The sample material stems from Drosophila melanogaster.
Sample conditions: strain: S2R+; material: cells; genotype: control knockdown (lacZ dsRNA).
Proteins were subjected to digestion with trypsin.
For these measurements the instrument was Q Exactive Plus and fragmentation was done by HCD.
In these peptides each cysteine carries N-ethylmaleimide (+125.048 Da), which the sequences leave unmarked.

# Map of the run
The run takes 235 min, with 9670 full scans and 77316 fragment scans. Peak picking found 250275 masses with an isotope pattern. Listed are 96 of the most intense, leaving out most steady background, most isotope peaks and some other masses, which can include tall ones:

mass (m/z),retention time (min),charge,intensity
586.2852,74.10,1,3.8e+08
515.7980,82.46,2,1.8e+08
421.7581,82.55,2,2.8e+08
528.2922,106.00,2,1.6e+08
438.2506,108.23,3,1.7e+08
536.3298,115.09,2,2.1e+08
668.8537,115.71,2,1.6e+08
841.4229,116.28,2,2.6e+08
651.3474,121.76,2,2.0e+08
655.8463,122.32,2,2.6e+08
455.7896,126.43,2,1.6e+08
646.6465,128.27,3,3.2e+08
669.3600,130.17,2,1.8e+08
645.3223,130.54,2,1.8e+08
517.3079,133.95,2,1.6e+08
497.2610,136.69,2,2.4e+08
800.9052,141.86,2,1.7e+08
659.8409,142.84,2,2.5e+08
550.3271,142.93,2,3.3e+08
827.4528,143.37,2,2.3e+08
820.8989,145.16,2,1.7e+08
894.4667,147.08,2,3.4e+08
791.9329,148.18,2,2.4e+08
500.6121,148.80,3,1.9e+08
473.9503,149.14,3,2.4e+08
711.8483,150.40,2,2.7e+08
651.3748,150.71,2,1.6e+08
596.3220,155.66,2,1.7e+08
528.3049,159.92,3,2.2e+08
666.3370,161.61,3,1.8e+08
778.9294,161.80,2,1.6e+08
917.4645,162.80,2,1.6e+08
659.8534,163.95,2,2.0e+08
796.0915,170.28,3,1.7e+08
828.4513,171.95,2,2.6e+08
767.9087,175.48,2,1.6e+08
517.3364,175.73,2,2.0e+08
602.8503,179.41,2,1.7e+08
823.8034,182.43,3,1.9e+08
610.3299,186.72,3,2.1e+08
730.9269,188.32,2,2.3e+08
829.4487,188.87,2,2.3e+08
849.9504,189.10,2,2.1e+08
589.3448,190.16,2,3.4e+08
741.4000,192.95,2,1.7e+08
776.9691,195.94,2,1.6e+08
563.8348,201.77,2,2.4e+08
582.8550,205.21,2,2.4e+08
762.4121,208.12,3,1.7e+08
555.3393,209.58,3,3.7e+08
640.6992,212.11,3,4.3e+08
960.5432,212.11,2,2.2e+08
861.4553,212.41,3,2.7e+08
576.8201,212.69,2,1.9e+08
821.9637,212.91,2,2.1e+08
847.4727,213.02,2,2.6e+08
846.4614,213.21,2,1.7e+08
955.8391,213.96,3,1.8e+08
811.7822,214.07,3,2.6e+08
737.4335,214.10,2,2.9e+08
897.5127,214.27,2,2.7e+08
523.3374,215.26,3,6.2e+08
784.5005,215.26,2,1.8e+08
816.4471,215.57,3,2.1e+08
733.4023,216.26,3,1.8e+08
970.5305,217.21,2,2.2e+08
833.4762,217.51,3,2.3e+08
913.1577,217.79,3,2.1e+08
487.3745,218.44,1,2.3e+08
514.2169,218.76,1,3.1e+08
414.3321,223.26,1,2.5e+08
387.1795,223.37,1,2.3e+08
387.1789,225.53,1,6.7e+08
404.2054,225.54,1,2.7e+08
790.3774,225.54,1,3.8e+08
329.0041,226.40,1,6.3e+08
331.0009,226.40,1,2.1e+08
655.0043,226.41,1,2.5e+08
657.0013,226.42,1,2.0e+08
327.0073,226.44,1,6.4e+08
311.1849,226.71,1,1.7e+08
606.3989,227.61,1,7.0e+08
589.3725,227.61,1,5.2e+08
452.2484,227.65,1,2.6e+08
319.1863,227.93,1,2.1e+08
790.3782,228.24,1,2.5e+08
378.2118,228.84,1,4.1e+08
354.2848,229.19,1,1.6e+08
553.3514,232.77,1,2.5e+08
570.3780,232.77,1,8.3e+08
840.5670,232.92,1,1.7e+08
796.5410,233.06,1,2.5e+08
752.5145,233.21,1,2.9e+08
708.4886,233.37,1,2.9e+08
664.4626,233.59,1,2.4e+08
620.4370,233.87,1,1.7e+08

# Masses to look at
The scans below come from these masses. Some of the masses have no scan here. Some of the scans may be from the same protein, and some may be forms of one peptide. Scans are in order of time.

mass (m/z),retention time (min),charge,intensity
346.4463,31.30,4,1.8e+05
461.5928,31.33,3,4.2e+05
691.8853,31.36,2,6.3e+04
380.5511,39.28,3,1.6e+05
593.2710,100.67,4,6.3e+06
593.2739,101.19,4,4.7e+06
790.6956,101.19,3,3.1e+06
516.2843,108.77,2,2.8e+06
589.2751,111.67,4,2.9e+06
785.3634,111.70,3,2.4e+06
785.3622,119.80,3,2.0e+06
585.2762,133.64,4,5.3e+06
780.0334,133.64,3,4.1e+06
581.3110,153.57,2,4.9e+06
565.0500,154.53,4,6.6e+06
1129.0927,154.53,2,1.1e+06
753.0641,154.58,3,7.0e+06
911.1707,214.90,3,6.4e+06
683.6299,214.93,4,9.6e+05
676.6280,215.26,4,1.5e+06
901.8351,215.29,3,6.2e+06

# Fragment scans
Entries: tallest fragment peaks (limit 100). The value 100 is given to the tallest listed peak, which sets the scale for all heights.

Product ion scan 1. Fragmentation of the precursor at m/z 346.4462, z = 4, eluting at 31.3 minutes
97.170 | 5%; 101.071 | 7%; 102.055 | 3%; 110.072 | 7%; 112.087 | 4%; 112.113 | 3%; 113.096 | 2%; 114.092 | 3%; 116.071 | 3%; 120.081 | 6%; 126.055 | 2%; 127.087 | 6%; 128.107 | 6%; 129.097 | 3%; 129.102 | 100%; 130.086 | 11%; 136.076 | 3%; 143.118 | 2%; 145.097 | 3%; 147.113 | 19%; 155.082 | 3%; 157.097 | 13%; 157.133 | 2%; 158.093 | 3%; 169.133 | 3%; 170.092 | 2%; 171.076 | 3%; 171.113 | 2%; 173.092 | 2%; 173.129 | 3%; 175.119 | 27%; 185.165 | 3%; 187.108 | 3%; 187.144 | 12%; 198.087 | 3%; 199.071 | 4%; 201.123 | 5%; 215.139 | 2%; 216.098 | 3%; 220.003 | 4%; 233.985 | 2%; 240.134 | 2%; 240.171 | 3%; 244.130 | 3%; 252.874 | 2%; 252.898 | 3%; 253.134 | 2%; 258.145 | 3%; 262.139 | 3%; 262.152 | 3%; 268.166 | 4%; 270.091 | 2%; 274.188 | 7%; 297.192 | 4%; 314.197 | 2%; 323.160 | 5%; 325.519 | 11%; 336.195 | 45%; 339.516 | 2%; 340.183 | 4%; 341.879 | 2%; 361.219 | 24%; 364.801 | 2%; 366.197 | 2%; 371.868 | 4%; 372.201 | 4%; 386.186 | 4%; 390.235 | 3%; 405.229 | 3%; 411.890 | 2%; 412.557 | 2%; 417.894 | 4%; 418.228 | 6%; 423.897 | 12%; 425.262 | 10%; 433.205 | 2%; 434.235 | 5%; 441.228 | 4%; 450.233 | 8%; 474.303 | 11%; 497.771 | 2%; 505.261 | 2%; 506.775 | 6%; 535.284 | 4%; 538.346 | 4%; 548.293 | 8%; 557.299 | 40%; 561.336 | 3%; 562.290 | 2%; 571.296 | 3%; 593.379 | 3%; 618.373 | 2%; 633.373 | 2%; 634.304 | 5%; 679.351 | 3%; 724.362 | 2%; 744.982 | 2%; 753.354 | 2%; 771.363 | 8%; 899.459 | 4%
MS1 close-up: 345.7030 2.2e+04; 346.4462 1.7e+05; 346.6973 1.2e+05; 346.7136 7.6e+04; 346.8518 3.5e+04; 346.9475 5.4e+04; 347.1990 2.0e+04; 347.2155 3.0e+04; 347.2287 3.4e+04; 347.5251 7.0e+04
Assignment: IGVTLKHEDKDK
Certainty: 99%
Peaks accounted for: 147.11 is y1, 262.14 is y2, 390.24 is y3, 505.26 is y4, 253.13 is y4²⁺, 634.30 is y5, 771.36 is y6, 386.19 is y6²⁺, 899.46 is y7, 450.23 is y7²⁺, 506.78 is y8²⁺, 557.30 is y9²⁺, 371.87 is y9³⁺, 423.90 is y11³⁺, 171.11 is b2, 129.10 is y1-H2O, 130.09 is y1-NH3, 244.13 is y2-H2O, 187.11 is y3-NH3²⁺, 753.35 is y6-H2O, 441.23 is y7-H2O²⁺, 497.77 is y8-H2O²⁺, 548.29 is y9-H2O²⁺, 143.12 is a2, 240.13 is int. GVT-H2O, 258.15 is int. GVT, 102.06 is imm. E, 110.07 is imm. H, 372.20 is y9³⁺ M+1

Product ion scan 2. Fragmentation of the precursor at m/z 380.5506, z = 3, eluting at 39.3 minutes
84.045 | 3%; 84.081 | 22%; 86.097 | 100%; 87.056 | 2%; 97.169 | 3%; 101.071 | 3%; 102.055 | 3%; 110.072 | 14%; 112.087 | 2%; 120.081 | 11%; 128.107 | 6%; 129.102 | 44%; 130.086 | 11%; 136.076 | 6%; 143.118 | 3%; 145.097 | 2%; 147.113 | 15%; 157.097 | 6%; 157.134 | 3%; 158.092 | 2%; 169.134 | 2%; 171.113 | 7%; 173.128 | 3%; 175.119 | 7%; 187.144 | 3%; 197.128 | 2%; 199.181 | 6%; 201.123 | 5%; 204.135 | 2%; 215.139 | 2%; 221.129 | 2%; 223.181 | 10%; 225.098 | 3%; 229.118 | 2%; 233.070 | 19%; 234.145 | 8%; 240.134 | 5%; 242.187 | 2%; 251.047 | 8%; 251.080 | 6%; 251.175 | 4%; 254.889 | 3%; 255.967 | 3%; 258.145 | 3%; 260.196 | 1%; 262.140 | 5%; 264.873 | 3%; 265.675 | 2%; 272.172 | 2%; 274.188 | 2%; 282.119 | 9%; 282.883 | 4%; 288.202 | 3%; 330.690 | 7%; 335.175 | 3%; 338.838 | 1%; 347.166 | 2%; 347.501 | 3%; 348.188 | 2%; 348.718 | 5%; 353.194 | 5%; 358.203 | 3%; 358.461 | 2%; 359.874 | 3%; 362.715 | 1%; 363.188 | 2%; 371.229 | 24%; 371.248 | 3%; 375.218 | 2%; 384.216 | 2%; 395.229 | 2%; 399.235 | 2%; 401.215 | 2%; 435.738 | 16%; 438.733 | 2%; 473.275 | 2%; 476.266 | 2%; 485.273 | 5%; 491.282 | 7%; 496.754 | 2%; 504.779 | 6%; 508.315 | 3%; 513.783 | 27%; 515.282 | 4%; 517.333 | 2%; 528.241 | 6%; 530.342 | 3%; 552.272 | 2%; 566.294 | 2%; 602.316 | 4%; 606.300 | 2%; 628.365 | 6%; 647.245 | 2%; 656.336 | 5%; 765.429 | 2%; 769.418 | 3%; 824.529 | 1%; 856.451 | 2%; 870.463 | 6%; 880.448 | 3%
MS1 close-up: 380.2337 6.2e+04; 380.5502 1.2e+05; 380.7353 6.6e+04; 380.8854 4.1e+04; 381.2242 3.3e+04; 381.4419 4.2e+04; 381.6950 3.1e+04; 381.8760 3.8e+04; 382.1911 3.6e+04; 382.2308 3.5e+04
Against scan 1, this peptide measures about 243.13 Da lighter. Shared peaks include scan 1's b2, y1 and y2. Shifted by that mass, divided by the ion's charge: that scan's y6 to 528.24 (y4 here), y7 to 656.34 (y5 here), y9²⁺ to 435.74 (y7²⁺ here).
Assignment: IGVTLKHEDK
Certainty: 99%
Peaks accounted for: 147.11 is y1, 262.14 is y2, 528.24 is y4, 656.34 is y5, 769.42 is y6, 870.46 is y7, 435.74 is y7²⁺, 485.27 is y8²⁺, 513.78 is y9²⁺, 171.11 is b2, 371.23 is b4, 129.10 is y1-H2O, 130.09 is y1-NH3, 476.27 is y8-H2O²⁺, 504.78 is y9-H2O²⁺, 143.12 is a2, 242.19 is a3, 157.10 is int. GV, 173.13 is int. VT-CO, 187.14 is int. TL-CO, 197.13 is int. TL-H2O, 201.12 is int. VT, 215.14 is int. TL, 240.13 is int. GVT-H2O, 258.15 is int. GVT, 84.05 is imm. E-H2O, 84.08 is imm. K-NH3, 86.10 is imm. L/I, 102.06 is imm. E, 110.07 is imm. H

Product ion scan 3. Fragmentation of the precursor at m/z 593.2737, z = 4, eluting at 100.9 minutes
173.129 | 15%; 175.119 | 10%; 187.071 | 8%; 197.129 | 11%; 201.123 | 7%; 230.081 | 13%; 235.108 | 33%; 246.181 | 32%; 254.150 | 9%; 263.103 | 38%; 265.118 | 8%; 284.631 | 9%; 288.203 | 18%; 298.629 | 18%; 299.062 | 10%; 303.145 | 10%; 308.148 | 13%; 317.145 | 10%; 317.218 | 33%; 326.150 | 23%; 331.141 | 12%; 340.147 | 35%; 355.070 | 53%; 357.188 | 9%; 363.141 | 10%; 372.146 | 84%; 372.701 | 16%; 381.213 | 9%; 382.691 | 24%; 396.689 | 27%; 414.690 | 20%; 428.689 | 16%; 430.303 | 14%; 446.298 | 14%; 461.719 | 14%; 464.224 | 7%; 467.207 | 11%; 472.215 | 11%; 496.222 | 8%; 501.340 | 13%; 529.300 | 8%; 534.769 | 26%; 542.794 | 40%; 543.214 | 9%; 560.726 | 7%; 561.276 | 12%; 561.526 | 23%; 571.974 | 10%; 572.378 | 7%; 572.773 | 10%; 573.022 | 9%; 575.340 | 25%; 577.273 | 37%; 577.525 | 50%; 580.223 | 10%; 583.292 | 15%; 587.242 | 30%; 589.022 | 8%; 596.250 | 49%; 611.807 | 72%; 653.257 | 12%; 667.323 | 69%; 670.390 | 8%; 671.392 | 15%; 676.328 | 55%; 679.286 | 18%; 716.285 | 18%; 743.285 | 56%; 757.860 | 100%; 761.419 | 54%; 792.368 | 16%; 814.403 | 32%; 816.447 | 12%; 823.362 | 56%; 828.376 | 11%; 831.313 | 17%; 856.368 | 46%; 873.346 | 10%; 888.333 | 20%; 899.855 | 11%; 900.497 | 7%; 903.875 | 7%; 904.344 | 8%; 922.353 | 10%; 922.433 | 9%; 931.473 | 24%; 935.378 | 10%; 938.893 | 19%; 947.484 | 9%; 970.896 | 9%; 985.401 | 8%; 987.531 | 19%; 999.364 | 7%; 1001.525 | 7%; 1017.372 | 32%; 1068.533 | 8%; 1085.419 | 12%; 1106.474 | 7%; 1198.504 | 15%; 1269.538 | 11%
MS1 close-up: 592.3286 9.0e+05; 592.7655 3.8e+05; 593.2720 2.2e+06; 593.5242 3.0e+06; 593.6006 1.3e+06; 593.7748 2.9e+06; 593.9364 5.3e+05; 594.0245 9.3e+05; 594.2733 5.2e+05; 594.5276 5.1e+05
Assignment: YRM[+15.9949]EM[+15.9949]LYEGPHDDEAAIAVK
Certainty: 99%
Peaks accounted for: 246.18 is y2, 317.22 is y3, 430.30 is y4, 501.34 is y5, 572.38 is y6, 816.45 is y8, 931.47 is y9, 1068.53 is y10, 534.77 is y10²⁺, 583.29 is y11²⁺, 611.81 is y12²⁺, 676.33 is y13²⁺, 757.86 is y14²⁺, 814.40 is y15²⁺, 467.21 is b3, 596.25 is b4, 298.63 is b4²⁺, 743.29 is b5, 372.15 is b5²⁺, 856.37 is b6, 428.69 is b6²⁺, 899.86 is b14²⁺, 935.38 is b15²⁺, 970.90 is b16²⁺, 667.32 is y13-H2O²⁺, 303.15 is b2-NH3, 679.29 is b5-CH4SO, 363.14 is b5-H2O²⁺, 792.37 is b6-CH4SO, 828.38 is a6, 577.27 is prec-CH4SO⁴⁺, 589.02 is prec-NH3⁴⁺, 187.07 is int. EG, 580.22 is int. RM[+15.9949]EM[+15.9949], 577.53 is prec-CH4SO⁴⁺ M+1
Apparently also in the isolation window: RAEDDEDGEWETVVK/3 at m/z 593.27, with 357.19 is b3, 446.30 is y4, 472.22 is b4, 575.34 is y5, 587.24 is b5, 716.29 is b6, 761.42 is y6, 831.31 is b7, 888.33 is b8, 947.48 is y8, 1017.37 is b9

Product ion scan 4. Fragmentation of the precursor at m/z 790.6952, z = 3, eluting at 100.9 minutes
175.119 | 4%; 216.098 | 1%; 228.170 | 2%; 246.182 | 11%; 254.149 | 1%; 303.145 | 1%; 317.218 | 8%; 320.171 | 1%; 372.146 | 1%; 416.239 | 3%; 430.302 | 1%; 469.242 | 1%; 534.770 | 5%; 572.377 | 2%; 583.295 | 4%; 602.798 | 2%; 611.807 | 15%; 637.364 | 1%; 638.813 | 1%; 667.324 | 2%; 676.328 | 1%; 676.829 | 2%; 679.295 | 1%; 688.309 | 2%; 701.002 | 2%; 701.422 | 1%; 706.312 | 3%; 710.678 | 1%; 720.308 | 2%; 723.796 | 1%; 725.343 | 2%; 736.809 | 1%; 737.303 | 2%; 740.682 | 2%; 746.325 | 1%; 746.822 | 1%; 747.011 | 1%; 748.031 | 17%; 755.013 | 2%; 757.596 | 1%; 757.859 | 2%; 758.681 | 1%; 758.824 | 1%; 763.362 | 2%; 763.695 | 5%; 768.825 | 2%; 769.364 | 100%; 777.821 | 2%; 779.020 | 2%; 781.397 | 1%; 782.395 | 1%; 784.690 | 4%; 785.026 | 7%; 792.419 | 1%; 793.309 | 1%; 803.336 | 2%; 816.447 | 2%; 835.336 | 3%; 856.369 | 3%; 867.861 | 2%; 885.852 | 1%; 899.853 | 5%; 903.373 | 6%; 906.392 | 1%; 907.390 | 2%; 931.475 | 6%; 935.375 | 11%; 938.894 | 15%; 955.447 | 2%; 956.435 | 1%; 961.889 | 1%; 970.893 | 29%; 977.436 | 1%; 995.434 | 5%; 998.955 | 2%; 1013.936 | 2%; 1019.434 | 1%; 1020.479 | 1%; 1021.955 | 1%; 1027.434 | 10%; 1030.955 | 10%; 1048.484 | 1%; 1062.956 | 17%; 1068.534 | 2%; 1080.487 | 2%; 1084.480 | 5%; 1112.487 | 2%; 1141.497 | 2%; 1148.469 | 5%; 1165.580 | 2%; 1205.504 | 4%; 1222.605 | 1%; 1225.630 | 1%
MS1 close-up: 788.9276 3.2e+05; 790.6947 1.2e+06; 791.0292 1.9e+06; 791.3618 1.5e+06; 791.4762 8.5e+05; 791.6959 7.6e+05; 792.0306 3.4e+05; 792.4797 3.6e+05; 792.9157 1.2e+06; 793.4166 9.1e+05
The same neutral mass as scan 3, in a different charge state and at about the same time. Shared peaks include scan 3's y8, y9, y10, y10²⁺, y11²⁺, y12²⁺, y13²⁺ and y14²⁺.
Assignment: YRM[+15.9949]EM[+15.9949]LYEGPHDDEAAIAVK
Certainty: 99%
Peaks accounted for: 246.18 is y2, 317.22 is y3, 430.30 is y4, 572.38 is y6, 701.42 is y7, 816.45 is y8, 931.48 is y9, 1068.53 is y10, 534.77 is y10²⁺, 1165.58 is y11, 583.30 is y11²⁺, 1222.61 is y12, 611.81 is y12²⁺, 676.33 is y13²⁺, 757.86 is y14²⁺, 320.17 is b2, 372.15 is b5²⁺, 856.37 is b6, 1019.43 is b7, 1148.47 is b8, 1205.50 is b9, 720.31 is b11²⁺, 777.82 is b12²⁺, 835.34 is b13²⁺, 899.85 is b14²⁺, 935.38 is b15²⁺, 970.89 is b16²⁺, 1027.43 is b17²⁺, 1062.96 is b18²⁺, 1112.49 is b19²⁺, 228.17 is y2-H2O, 602.80 is y12-H2O²⁺, 667.32 is y13-H2O²⁺, 303.15 is b2-NH3, 1084.48 is b8-CH4SO, 1141.50 is b9-CH4SO, 961.89 is b16-H2O²⁺, 769.36 is prec-CH4SO³⁺, 784.69 is prec-H2O³⁺, 785.03 is prec-NH3³⁺, 676.83 is y13²⁺ M+1

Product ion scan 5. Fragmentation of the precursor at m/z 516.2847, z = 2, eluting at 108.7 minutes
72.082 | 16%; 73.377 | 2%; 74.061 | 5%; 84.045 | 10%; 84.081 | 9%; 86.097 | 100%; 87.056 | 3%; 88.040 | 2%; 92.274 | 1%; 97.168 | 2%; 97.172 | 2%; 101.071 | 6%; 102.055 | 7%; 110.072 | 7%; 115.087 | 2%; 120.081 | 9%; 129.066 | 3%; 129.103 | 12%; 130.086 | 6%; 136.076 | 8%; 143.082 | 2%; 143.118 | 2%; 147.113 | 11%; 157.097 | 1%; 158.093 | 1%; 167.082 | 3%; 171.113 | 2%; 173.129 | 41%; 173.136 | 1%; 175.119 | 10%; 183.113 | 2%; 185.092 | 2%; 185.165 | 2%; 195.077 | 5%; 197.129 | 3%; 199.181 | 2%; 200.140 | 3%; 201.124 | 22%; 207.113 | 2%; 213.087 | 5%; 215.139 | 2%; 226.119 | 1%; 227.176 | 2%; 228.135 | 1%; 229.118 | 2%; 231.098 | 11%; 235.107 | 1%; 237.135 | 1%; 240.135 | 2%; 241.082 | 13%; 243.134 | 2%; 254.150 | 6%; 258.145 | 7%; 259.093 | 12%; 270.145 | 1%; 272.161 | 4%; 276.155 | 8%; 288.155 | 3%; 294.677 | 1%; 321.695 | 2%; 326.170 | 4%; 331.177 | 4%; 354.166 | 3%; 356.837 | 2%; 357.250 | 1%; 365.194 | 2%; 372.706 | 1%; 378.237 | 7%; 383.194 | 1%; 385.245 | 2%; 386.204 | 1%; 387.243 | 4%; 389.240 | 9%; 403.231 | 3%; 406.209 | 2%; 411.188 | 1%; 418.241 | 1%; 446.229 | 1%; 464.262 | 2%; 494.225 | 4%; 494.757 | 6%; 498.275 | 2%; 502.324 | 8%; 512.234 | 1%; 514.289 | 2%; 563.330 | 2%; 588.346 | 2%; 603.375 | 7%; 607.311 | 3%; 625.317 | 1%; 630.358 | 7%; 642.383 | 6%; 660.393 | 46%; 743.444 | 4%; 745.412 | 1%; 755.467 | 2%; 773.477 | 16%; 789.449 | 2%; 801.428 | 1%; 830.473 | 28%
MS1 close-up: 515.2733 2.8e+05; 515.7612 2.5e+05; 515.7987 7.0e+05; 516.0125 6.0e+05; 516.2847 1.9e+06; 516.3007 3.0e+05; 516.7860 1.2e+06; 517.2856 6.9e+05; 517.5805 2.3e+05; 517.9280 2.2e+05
Assignment: EEIGTLLEK
Certainty: 99%
Peaks accounted for: 147.11 is y1, 276.16 is y2, 389.24 is y3, 502.32 is y4, 603.38 is y5, 660.39 is y6, 773.48 is y7, 387.24 is y7²⁺, 259.09 is b2, 129.10 is y1-H2O, 130.09 is y1-NH3, 258.15 is y2-H2O, 642.38 is y6-H2O, 321.70 is y6-H2O²⁺, 755.47 is y7-H2O, 378.24 is y7-H2O²⁺, 241.08 is b2-H2O, 354.17 is b3-H2O, 411.19 is b4-H2O, 512.23 is b5-H2O, 625.32 is b6-H2O, 102.06 is a1, 231.10 is a2, 143.12 is int. IG-CO, 171.11 is int. IG, 197.13 is int. TL-H2O, 199.18 is int. LL-CO, 215.14 is int. TL, 227.18 is int. LL, 243.13 is int. EI, 254.15 is int. IGT-H2O, 272.16 is int. IGT, 385.25 is int. IGTL, 74.06 is imm. T, 84.05 is imm. E-H2O, 84.08 is imm. K-NH3, 86.10 is imm. L/I
Apparently also in the isolation window: NLHVVFTM[+15.9949]NPSTDGLKDR/4 at m/z 515.76, with 175.12 is y1, 228.14 is b2, 365.19 is b3, 418.24 is y3, 464.26 is b4, 563.33 is b5, 588.35 is y5

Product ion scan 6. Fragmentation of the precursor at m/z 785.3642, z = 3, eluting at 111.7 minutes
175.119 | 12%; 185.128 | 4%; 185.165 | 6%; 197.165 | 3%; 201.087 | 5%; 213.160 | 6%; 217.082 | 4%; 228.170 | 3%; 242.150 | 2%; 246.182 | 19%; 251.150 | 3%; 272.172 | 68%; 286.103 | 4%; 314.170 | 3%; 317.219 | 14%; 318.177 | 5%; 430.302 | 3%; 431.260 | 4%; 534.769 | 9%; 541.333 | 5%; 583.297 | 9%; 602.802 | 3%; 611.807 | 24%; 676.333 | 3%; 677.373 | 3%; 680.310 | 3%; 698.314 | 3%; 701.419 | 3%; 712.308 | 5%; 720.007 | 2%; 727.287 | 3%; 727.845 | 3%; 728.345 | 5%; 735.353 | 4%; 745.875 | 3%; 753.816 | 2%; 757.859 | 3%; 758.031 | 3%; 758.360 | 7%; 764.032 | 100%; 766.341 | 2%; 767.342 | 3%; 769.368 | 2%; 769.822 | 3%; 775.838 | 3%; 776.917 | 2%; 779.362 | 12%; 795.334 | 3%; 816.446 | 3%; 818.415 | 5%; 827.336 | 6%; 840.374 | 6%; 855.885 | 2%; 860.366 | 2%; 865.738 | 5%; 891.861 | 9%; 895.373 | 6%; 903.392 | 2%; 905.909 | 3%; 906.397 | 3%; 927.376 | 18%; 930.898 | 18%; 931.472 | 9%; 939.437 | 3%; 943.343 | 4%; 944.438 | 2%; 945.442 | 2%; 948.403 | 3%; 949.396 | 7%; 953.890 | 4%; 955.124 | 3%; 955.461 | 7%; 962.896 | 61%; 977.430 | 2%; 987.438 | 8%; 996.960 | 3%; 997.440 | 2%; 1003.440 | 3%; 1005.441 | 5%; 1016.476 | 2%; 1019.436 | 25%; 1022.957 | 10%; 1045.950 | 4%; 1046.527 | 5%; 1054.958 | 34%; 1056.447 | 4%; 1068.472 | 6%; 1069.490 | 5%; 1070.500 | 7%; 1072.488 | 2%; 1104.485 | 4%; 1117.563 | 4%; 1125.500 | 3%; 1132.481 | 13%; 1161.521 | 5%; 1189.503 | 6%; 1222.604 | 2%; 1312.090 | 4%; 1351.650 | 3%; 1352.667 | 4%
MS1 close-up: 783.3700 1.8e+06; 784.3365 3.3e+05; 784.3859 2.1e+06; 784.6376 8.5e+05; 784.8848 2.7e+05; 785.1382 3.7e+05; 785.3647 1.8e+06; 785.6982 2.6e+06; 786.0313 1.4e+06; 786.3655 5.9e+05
Against scan 4, the neutral mass is about 15.99 Da lighter. Shared peaks include scan 4's y8, y9, y10²⁺, y11²⁺, y12, y12²⁺, y13²⁺ and y14²⁺. Moved by the same mass, divided by the ion's charge: that scan's b6 to 840.37, b7 to 1003.44, b8 to 1132.48, b9 to 1189.50, b11²⁺ to 712.31.
Assignment: YRM[+15.9949]EMLYEGPHDDEAAIAVK
Certainty: 60%
Close rivals: YRMEM[+15.9949]LYEGPHDDEAAIAVK (40%)
Too few site-determining ions to place the modification firmly.
Peaks accounted for (first sequence): 246.18 is y2, 317.22 is y3, 430.30 is y4, 701.42 is y7, 816.45 is y8, 931.47 is y9, 534.77 is y10²⁺, 583.30 is y11²⁺, 1222.60 is y12, 611.81 is y12²⁺, 1351.65 is y13, 676.33 is y13²⁺, 757.86 is y14²⁺, 944.44 is y17²⁺, 727.29 is b5, 840.37 is b6, 1003.44 is b7, 1132.48 is b8, 1189.50 is b9, 712.31 is b11²⁺, 769.82 is b12²⁺, 827.34 is b13²⁺, 891.86 is b14²⁺, 927.38 is b15²⁺, 962.90 is b16²⁺, 1019.44 is b17²⁺, 1054.96 is b18²⁺, 1104.49 is b19²⁺, 228.17 is y2-H2O, 602.80 is y12-H2O²⁺, 939.44 is b7-CH4SO, 1125.50 is b9-CH4SO, 953.89 is b16-H2O²⁺, 1045.95 is b18-H2O²⁺, 764.03 is prec-CH4SO³⁺, 779.36 is prec-H2O³⁺, 185.13 is int. AI, 201.09 is int. EA

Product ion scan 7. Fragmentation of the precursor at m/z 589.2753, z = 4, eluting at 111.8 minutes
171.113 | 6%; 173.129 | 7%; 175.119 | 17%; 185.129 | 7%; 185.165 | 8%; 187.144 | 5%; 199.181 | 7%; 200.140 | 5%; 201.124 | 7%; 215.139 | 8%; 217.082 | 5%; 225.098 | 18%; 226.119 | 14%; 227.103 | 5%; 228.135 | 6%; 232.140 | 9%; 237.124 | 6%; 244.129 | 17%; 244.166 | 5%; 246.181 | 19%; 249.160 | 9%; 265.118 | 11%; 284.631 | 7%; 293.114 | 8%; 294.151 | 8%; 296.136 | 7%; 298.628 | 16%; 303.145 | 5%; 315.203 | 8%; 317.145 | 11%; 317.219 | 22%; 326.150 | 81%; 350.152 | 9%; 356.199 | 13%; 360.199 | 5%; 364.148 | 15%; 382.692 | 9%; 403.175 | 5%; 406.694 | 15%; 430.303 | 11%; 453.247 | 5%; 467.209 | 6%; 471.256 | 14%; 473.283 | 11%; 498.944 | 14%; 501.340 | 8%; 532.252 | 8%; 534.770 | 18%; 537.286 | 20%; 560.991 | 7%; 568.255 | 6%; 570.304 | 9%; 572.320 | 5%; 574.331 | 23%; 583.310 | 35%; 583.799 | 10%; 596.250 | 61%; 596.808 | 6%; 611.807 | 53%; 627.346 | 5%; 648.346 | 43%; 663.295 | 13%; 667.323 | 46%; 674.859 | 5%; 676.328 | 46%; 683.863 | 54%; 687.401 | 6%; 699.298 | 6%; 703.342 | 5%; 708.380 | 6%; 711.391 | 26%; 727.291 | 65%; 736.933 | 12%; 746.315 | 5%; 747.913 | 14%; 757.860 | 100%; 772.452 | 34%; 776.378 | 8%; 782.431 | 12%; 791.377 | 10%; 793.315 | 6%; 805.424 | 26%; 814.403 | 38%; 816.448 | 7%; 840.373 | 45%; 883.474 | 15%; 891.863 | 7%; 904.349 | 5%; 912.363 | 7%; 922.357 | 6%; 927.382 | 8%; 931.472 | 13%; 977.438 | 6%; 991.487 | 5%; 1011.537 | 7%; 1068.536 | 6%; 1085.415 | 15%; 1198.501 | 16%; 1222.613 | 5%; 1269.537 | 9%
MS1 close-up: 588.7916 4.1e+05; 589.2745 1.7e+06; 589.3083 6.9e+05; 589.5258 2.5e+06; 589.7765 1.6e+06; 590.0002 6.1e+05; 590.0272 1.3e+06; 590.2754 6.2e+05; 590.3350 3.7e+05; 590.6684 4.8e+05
Against scan 4, this peptide measures about 15.99 Da lighter. Recurring here: scan 4's y8, y9, y10, y10²⁺, y12, y12²⁺, y13²⁺ and y14²⁺. Moved by the same mass, divided by the ion's charge: scan 4's b5²⁺ to 364.15, b6 to 840.37, b14²⁺ to 891.86, b15²⁺ to 927.38.
Assignment: YRM[+15.9949]EMLYEGPHDDEAAIAVK
Certainty: 99%
Peaks accounted for: 246.18 is y2, 317.22 is y3, 430.30 is y4, 501.34 is y5, 816.45 is y8, 931.47 is y9, 1068.54 is y10, 534.77 is y10²⁺, 1222.61 is y12, 611.81 is y12²⁺, 676.33 is y13²⁺, 757.86 is y14²⁺, 814.40 is y15²⁺, 467.21 is b3, 596.25 is b4, 298.63 is b4²⁺, 727.29 is b5, 364.15 is b5²⁺, 840.37 is b6, 891.86 is b14²⁺, 927.38 is b15²⁺, 667.32 is y13-H2O²⁺, 303.15 is b2-NH3, 532.25 is b4-CH4SO, 663.30 is b5-CH4SO, 776.38 is b6-CH4SO, 1269.54 is b10-NH3, 568.26 is a4, 699.30 is a5, 171.11 is int. AV, 185.13 is int. AI, 265.12 is int. YE-CO, 293.11 is int. YE

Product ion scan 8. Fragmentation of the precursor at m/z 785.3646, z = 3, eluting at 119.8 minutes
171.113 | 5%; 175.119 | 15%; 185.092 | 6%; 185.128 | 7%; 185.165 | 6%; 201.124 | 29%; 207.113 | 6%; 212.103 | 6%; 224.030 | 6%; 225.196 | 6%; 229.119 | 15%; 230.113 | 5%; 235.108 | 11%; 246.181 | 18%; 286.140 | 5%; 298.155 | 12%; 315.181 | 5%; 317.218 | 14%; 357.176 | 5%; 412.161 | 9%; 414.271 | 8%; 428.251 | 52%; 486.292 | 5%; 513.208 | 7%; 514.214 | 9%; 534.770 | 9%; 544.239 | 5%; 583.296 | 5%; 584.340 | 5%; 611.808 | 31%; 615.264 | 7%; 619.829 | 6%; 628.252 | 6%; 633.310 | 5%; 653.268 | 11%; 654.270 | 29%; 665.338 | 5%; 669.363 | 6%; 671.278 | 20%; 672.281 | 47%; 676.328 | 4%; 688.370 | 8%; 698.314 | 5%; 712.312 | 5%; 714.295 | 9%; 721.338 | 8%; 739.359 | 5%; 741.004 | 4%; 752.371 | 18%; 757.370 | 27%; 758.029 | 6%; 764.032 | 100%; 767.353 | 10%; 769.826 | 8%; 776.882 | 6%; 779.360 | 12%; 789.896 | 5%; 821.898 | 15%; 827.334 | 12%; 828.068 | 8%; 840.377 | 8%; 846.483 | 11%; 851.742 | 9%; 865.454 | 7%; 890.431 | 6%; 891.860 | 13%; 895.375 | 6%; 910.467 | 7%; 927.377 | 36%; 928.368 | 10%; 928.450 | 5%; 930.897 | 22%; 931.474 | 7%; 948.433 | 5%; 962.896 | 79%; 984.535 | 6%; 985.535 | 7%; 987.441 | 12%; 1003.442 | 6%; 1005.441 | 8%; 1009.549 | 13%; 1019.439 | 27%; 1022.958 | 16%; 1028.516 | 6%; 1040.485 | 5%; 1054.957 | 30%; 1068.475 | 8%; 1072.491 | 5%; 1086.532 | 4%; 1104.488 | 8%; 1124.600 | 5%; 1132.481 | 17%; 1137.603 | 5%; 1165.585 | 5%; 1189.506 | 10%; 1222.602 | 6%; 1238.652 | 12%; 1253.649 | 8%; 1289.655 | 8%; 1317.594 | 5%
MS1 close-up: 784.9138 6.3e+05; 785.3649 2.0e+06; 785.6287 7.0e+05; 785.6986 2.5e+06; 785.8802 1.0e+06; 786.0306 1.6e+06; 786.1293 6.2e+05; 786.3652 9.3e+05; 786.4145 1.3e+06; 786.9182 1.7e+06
Same neutral mass as scan 7, at another charge, but 8 min later. A modification may sit on another residue here, which would move the fragments between the two sites. Recurring here: that scan's b15²⁺, y2, y3, y9, y10²⁺, y12, y12²⁺ and y13²⁺.
Assignment: YRMEM[+15.9949]LYEGPHDDEAAIAVK
Certainty: 55%
Close rivals: YRM[+15.9949]EMLYEGPHDDEAAIAVK (40%)
Too few site-determining ions to place the modification firmly.
Peaks accounted for (first sequence): 246.18 is y2, 317.22 is y3, 931.47 is y9, 534.77 is y10²⁺, 1165.59 is y11, 583.30 is y11²⁺, 1222.60 is y12, 611.81 is y12²⁺, 676.33 is y13²⁺, 840.38 is b6, 1003.44 is b7, 1132.48 is b8, 1189.51 is b9, 712.31 is b11²⁺, 769.83 is b12²⁺, 827.33 is b13²⁺, 891.86 is b14²⁺, 927.38 is b15²⁺, 962.90 is b16²⁺, 1019.44 is b17²⁺, 1054.96 is b18²⁺, 1104.49 is b19²⁺, 764.03 is prec-CH4SO³⁺, 779.36 is prec-H2O³⁺

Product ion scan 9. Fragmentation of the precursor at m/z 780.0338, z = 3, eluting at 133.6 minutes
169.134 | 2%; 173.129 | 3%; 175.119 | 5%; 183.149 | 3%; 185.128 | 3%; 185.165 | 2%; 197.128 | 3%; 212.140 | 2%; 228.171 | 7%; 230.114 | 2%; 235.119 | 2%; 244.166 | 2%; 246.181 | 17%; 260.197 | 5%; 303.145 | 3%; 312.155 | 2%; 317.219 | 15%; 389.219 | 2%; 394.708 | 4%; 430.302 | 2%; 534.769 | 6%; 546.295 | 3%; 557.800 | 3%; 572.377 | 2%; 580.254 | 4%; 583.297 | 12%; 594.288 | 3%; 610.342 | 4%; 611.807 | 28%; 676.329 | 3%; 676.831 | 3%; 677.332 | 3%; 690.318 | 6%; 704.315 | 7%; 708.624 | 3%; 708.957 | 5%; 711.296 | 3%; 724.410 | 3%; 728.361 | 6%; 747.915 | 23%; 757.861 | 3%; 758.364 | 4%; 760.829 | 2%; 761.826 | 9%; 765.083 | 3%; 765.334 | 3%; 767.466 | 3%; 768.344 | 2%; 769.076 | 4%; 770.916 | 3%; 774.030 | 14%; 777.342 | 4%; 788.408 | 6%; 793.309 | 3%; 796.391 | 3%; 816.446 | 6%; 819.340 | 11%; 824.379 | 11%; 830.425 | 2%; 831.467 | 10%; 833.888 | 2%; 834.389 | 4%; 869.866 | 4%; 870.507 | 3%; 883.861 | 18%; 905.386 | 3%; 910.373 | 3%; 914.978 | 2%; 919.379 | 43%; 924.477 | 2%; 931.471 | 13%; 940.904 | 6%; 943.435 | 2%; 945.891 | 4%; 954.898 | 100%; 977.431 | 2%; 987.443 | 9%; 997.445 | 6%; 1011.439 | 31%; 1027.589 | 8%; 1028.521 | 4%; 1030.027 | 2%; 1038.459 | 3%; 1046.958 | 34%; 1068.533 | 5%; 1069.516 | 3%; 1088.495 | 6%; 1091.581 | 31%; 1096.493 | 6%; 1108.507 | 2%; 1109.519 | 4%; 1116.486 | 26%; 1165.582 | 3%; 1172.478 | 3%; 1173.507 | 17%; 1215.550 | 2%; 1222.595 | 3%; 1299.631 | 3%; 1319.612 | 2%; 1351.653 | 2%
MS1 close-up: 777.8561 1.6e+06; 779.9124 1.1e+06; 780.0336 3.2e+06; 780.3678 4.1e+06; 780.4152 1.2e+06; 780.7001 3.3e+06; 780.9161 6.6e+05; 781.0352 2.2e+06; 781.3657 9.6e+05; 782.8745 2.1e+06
Relative to scan 7, this peptide measures about 15.99 Da lighter. The peaks in common include that scan's y8, y9, y10, y10²⁺, y12, y12²⁺, y13²⁺ and y14²⁺. Moved by the same mass, divided by the ion's charge: scan 7's b4 to 580.25, b5 to 711.30, b6 to 824.38, b14²⁺ to 883.86, b15²⁺ to 919.38.
Assignment: YRMEMLYEGPHDDEAAIAVK
Certainty: 99%
Peaks accounted for: 246.18 is y2, 317.22 is y3, 430.30 is y4, 572.38 is y6, 816.45 is y8, 931.47 is y9, 1068.53 is y10, 534.77 is y10²⁺, 1165.58 is y11, 583.30 is y11²⁺, 1222.60 is y12, 611.81 is y12²⁺, 1351.65 is y13, 676.33 is y13²⁺, 757.86 is y14²⁺, 580.25 is b4, 711.30 is b5, 824.38 is b6, 987.44 is b7, 1116.49 is b8, 1173.51 is b9, 704.32 is b11²⁺, 761.83 is b12²⁺, 819.34 is b13²⁺, 883.86 is b14²⁺, 919.38 is b15²⁺, 954.90 is b16²⁺, 1011.44 is b17²⁺, 1046.96 is b18²⁺, 1096.49 is b19²⁺, 228.17 is y2-H2O, 303.15 is b2-NH3, 910.37 is b15-H2O²⁺, 945.89 is b16-H2O²⁺, 1088.50 is a8, 774.03 is prec-H2O³⁺, 185.13 is int. AI, 235.12 is int. PH, 676.83 is y13²⁺ M+1, 677.33 is y13²⁺ M+2, 758.36 is y14²⁺ M+1

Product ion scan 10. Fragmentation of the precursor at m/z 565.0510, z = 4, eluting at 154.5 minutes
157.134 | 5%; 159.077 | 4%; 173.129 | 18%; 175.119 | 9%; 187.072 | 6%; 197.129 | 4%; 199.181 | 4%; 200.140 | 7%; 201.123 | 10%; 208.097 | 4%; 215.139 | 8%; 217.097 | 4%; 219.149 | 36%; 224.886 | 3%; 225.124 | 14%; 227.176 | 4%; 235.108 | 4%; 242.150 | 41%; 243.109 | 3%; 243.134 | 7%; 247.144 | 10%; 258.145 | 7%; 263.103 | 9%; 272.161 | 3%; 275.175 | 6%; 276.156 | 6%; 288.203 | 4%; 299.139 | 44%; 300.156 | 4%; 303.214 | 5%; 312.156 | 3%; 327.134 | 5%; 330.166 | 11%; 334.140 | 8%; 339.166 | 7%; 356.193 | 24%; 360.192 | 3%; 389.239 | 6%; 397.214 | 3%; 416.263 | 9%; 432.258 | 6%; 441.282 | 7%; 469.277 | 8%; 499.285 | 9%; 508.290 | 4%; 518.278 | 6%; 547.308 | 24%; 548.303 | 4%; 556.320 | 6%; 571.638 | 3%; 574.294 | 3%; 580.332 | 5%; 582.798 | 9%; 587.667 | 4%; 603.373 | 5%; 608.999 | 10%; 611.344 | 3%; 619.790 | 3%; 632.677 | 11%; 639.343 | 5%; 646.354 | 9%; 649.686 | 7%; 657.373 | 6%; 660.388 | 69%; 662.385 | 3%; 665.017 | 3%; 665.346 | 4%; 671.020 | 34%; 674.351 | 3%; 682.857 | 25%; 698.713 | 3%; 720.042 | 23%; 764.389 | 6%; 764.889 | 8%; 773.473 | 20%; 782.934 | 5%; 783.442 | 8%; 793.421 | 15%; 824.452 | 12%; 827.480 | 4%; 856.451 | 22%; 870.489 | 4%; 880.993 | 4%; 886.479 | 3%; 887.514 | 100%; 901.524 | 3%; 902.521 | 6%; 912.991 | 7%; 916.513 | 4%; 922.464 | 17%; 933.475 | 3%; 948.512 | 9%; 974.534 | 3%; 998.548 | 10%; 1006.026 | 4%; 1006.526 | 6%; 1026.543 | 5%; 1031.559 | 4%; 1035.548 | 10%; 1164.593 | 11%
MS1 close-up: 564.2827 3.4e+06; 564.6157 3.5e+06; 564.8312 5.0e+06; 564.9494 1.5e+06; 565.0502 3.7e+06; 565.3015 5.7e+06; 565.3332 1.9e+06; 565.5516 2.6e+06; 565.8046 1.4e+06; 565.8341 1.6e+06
Compared with scan 5, the neutral mass is about 1225.62 Da heavier. Shared peaks include scan 5's y2, y3, y5, y6 and y7.
Assignment: VFDAIM[+15.9949]NYKKEEIGTLLEK
Certainty: 99%
Peaks accounted for: 276.16 is y2, 389.24 is y3, 603.37 is y5, 660.39 is y6, 773.47 is y7, 902.52 is y8, 1031.56 is y9, 580.33 is y10²⁺, 782.93 is y13²⁺, 856.45 is y14²⁺, 912.99 is y15²⁺, 609.00 is y15³⁺, 948.51 is y16²⁺, 632.68 is y16³⁺, 1006.03 is y17²⁺, 671.02 is y17³⁺, 720.04 is y18³⁺, 247.14 is b2, 258.15 is y2-H2O, 824.45 is y14-CH4SO²⁺, 880.99 is y15-CH4SO²⁺, 916.51 is y16-CH4SO²⁺, 219.15 is a2, 272.16 is int. IGT, 300.16 is int. DAI, 334.14 is int. FDA, 783.44 is y13²⁺ M+1, 1006.53 is y17²⁺ M+1
Apparently also in the isolation window: YYSIELEFVDEKR/3 at m/z 564.28, with 175.12 is y1, 303.21 is y2, 327.13 is b2, 432.26 is y3, 646.35 is y5, 793.42 is y6, 922.46 is y7, 1035.55 is y8, 1164.59 is y9

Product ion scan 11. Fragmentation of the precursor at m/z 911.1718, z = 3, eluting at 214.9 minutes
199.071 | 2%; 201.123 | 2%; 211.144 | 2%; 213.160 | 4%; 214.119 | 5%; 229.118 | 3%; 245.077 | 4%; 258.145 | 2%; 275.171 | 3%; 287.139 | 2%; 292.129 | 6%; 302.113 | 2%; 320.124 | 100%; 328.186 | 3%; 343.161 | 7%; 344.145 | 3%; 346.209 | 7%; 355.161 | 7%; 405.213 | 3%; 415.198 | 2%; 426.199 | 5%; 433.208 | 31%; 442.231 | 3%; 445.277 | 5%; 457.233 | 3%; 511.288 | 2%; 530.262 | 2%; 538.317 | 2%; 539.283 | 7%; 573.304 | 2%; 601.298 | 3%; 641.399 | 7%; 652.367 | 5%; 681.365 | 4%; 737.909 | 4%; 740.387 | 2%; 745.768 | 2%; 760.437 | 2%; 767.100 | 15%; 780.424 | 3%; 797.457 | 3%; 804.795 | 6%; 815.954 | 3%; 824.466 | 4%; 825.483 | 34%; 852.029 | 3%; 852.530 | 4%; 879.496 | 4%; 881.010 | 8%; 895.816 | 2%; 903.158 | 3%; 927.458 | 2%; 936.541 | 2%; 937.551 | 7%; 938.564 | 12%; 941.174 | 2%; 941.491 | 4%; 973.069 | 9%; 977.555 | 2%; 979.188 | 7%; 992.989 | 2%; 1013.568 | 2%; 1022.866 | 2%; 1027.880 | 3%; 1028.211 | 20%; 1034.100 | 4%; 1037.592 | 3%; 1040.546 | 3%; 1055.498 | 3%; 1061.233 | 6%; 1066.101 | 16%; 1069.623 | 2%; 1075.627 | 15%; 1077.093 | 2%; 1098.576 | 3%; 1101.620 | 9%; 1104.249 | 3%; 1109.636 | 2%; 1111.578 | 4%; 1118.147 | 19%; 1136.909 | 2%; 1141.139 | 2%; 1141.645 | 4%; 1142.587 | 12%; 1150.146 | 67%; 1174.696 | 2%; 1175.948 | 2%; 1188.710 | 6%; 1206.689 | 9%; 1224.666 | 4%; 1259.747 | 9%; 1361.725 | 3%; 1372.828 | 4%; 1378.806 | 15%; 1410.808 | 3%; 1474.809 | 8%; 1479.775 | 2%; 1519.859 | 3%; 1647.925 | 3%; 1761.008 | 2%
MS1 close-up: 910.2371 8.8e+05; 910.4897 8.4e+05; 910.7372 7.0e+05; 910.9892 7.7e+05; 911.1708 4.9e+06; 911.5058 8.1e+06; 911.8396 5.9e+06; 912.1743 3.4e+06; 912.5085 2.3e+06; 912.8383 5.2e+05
Assignment: TW[+31.9898]LPAGEALLQM[+15.9949]IAIHLPSPVVAQK
Certainty: 90%
Peaks accounted for: 275.17 is y2, 346.21 is y3, 445.28 is y4, 641.40 is y6, 825.48 is y8, 938.56 is y9, 1075.63 is y10, 538.32 is y10²⁺, 1188.71 is y11, 1259.75 is y12, 1372.83 is y13, 1519.86 is y14, 760.44 is y14²⁺, 1647.93 is y15, 824.47 is y15²⁺, 1761.01 is y16, 881.01 is y16²⁺, 937.55 is y17²⁺, 973.07 is y18²⁺, 1037.59 is y19²⁺, 1066.10 is y20²⁺, 1101.62 is y21²⁺, 1150.15 is y22²⁺, 767.10 is y22³⁺, 1206.69 is y23²⁺, 804.80 is y23³⁺, 320.12 is b2, 433.21 is b3, 530.26 is b4, 601.30 is b5, 258.15 is y2-NH3, 815.95 is y15-NH3²⁺, 1034.10 is y20-CH4SO²⁺, 1069.62 is y21-CH4SO²⁺, 1118.15 is y22-CH4SO²⁺, 1141.14 is y22-H2O²⁺, 1174.70 is y23-CH4SO²⁺, 302.11 is b2-H2O, 415.20 is b3-H2O, 292.13 is a2, 405.21 is a3, 573.30 is a5, 211.14 is int. LP, 355.16 is int. PAGE, 426.20 is int. PAGEA, 539.28 is int. PAGEAL, 1141.65 is y22-H2O²⁺ M+1

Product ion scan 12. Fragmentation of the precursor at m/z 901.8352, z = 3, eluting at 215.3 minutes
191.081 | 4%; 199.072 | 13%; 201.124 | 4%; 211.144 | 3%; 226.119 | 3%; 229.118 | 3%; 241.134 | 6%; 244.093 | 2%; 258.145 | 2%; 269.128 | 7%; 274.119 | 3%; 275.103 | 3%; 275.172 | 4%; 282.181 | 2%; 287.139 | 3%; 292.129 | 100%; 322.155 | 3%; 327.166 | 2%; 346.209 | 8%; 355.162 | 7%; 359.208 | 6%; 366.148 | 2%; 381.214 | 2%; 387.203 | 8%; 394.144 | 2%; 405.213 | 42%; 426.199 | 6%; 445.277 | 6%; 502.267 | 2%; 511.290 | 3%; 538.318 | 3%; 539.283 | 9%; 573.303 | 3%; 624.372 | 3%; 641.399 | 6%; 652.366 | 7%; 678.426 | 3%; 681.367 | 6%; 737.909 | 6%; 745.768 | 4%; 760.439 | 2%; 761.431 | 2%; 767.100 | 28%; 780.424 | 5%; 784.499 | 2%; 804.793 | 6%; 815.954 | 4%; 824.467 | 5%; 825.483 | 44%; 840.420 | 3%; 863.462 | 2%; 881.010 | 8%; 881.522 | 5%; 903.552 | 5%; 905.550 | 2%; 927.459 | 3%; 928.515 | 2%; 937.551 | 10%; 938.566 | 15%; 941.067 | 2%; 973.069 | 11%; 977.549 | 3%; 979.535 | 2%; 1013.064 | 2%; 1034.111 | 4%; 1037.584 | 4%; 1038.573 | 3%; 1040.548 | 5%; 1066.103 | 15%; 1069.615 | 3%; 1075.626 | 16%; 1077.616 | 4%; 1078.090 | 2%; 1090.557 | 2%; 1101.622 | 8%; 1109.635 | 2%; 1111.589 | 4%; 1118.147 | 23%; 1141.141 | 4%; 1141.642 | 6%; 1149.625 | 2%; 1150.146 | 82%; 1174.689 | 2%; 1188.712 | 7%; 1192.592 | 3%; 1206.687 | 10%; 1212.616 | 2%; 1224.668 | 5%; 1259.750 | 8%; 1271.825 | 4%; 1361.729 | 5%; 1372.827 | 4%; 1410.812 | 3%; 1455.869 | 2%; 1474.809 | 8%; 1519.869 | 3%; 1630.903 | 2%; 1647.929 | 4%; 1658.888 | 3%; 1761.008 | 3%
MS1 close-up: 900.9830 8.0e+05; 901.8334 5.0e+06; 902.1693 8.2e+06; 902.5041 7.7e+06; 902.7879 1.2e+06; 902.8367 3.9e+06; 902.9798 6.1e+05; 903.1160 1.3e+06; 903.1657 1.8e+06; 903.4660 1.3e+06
Relative to scan 11, the neutral mass is about 28.01 Da lighter. Recurring here: that scan's y18²⁺, y19²⁺, y20²⁺, y21²⁺, y22²⁺, y22³⁺, y23²⁺ and y23³⁺.
Assignment: TW[+3.9949]LPAGEALLQM[+15.9949]IAIHLPSPVVAQK
Certainty: 90%
Peaks accounted for: 275.17 is y2, 346.21 is y3, 445.28 is y4, 641.40 is y6, 825.48 is y8, 938.57 is y9, 1075.63 is y10, 538.32 is y10²⁺, 1188.71 is y11, 1259.75 is y12, 1372.83 is y13, 1519.87 is y14, 760.44 is y14²⁺, 1647.93 is y15, 824.47 is y15²⁺, 1761.01 is y16, 881.01 is y16²⁺, 937.55 is y17²⁺, 973.07 is y18²⁺, 1037.58 is y19²⁺, 1066.10 is y20²⁺, 1101.62 is y21²⁺, 1150.15 is y22²⁺, 767.10 is y22³⁺, 1206.69 is y23²⁺, 804.79 is y23³⁺, 292.13 is b2, 405.21 is b3, 502.27 is b4, 573.30 is b5, 258.15 is y2-NH3, 624.37 is y6-NH3, 1455.87 is y14-CH4SO, 1630.90 is y15-NH3, 815.95 is y15-NH3²⁺, 905.55 is y17-CH4SO²⁺, 941.07 is y18-CH4SO²⁺, 1069.62 is y21-CH4SO²⁺, 1118.15 is y22-CH4SO²⁺, 1141.14 is y22-H2O²⁺, 1141.64 is y22-NH3²⁺, 1174.69 is y23-CH4SO²⁺, 274.12 is b2-H2O, 387.20 is b3-H2O, 979.54 is b18-H2O²⁺, 211.14 is int. LP, 226.12 is int. PAG, 282.18 is int. LPA, 355.16 is int. PAGE, 381.21 is int. PSPV, 426.20 is int. PAGEA, 539.28 is int. PAGEAL

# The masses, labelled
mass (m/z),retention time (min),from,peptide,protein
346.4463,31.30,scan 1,IGVTLKHEDKDK,eEF2
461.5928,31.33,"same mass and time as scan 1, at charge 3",IGVTLKHEDKDK,eEF2
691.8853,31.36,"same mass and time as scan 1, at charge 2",IGVTLKHEDKDK,eEF2
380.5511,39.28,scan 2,IGVTLKHEDK,eEF2
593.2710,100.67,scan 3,YRM[+15.9949]EM[+15.9949]LYEGPHDDEAAIAVK,eEF2
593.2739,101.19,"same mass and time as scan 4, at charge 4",YRM[+15.9949]EM[+15.9949]LYEGPHDDEAAIAVK,eEF2
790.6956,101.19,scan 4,YRM[+15.9949]EM[+15.9949]LYEGPHDDEAAIAVK,eEF2
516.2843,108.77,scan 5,EEIGTLLEK,eEF2
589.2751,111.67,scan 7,YRM[+15.9949]EMLYEGPHDDEAAIAVK,eEF2
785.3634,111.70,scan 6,YRM[+15.9949]EMLYEGPHDDEAAIAVK (site uncertain),eEF2
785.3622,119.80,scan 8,YRMEM[+15.9949]LYEGPHDDEAAIAVK (site uncertain),eEF2
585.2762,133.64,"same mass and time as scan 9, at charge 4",YRMEMLYEGPHDDEAAIAVK,eEF2
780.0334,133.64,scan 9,YRMEMLYEGPHDDEAAIAVK,eEF2
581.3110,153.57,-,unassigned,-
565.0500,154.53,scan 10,VFDAIM[+15.9949]NYKKEEIGTLLEK,eEF2
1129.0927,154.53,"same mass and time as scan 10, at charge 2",VFDAIM[+15.9949]NYKKEEIGTLLEK,eEF2
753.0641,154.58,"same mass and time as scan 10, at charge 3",VFDAIM[+15.9949]NYKKEEIGTLLEK,eEF2
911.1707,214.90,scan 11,TW[+31.9898]LPAGEALLQM[+15.9949]IAIHLPSPVVAQK,eEF2
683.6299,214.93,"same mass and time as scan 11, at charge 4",TW[+31.9898]LPAGEALLQM[+15.9949]IAIHLPSPVVAQK,eEF2
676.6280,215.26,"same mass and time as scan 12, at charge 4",TW[+3.9949]LPAGEALLQM[+15.9949]IAIHLPSPVVAQK,eEF2
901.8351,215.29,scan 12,TW[+3.9949]LPAGEALLQM[+15.9949]IAIHLPSPVVAQK,eEF2

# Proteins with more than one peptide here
- Scans 1, 2, 3, 4, 5, 6, 7, 8, 9, 10, 11 and 12: 6 peptides of Eukaryotic translation elongation factor 2 (eEF2, P13060). These scans cover residues 286-316 and 328-372 of its 844 residues.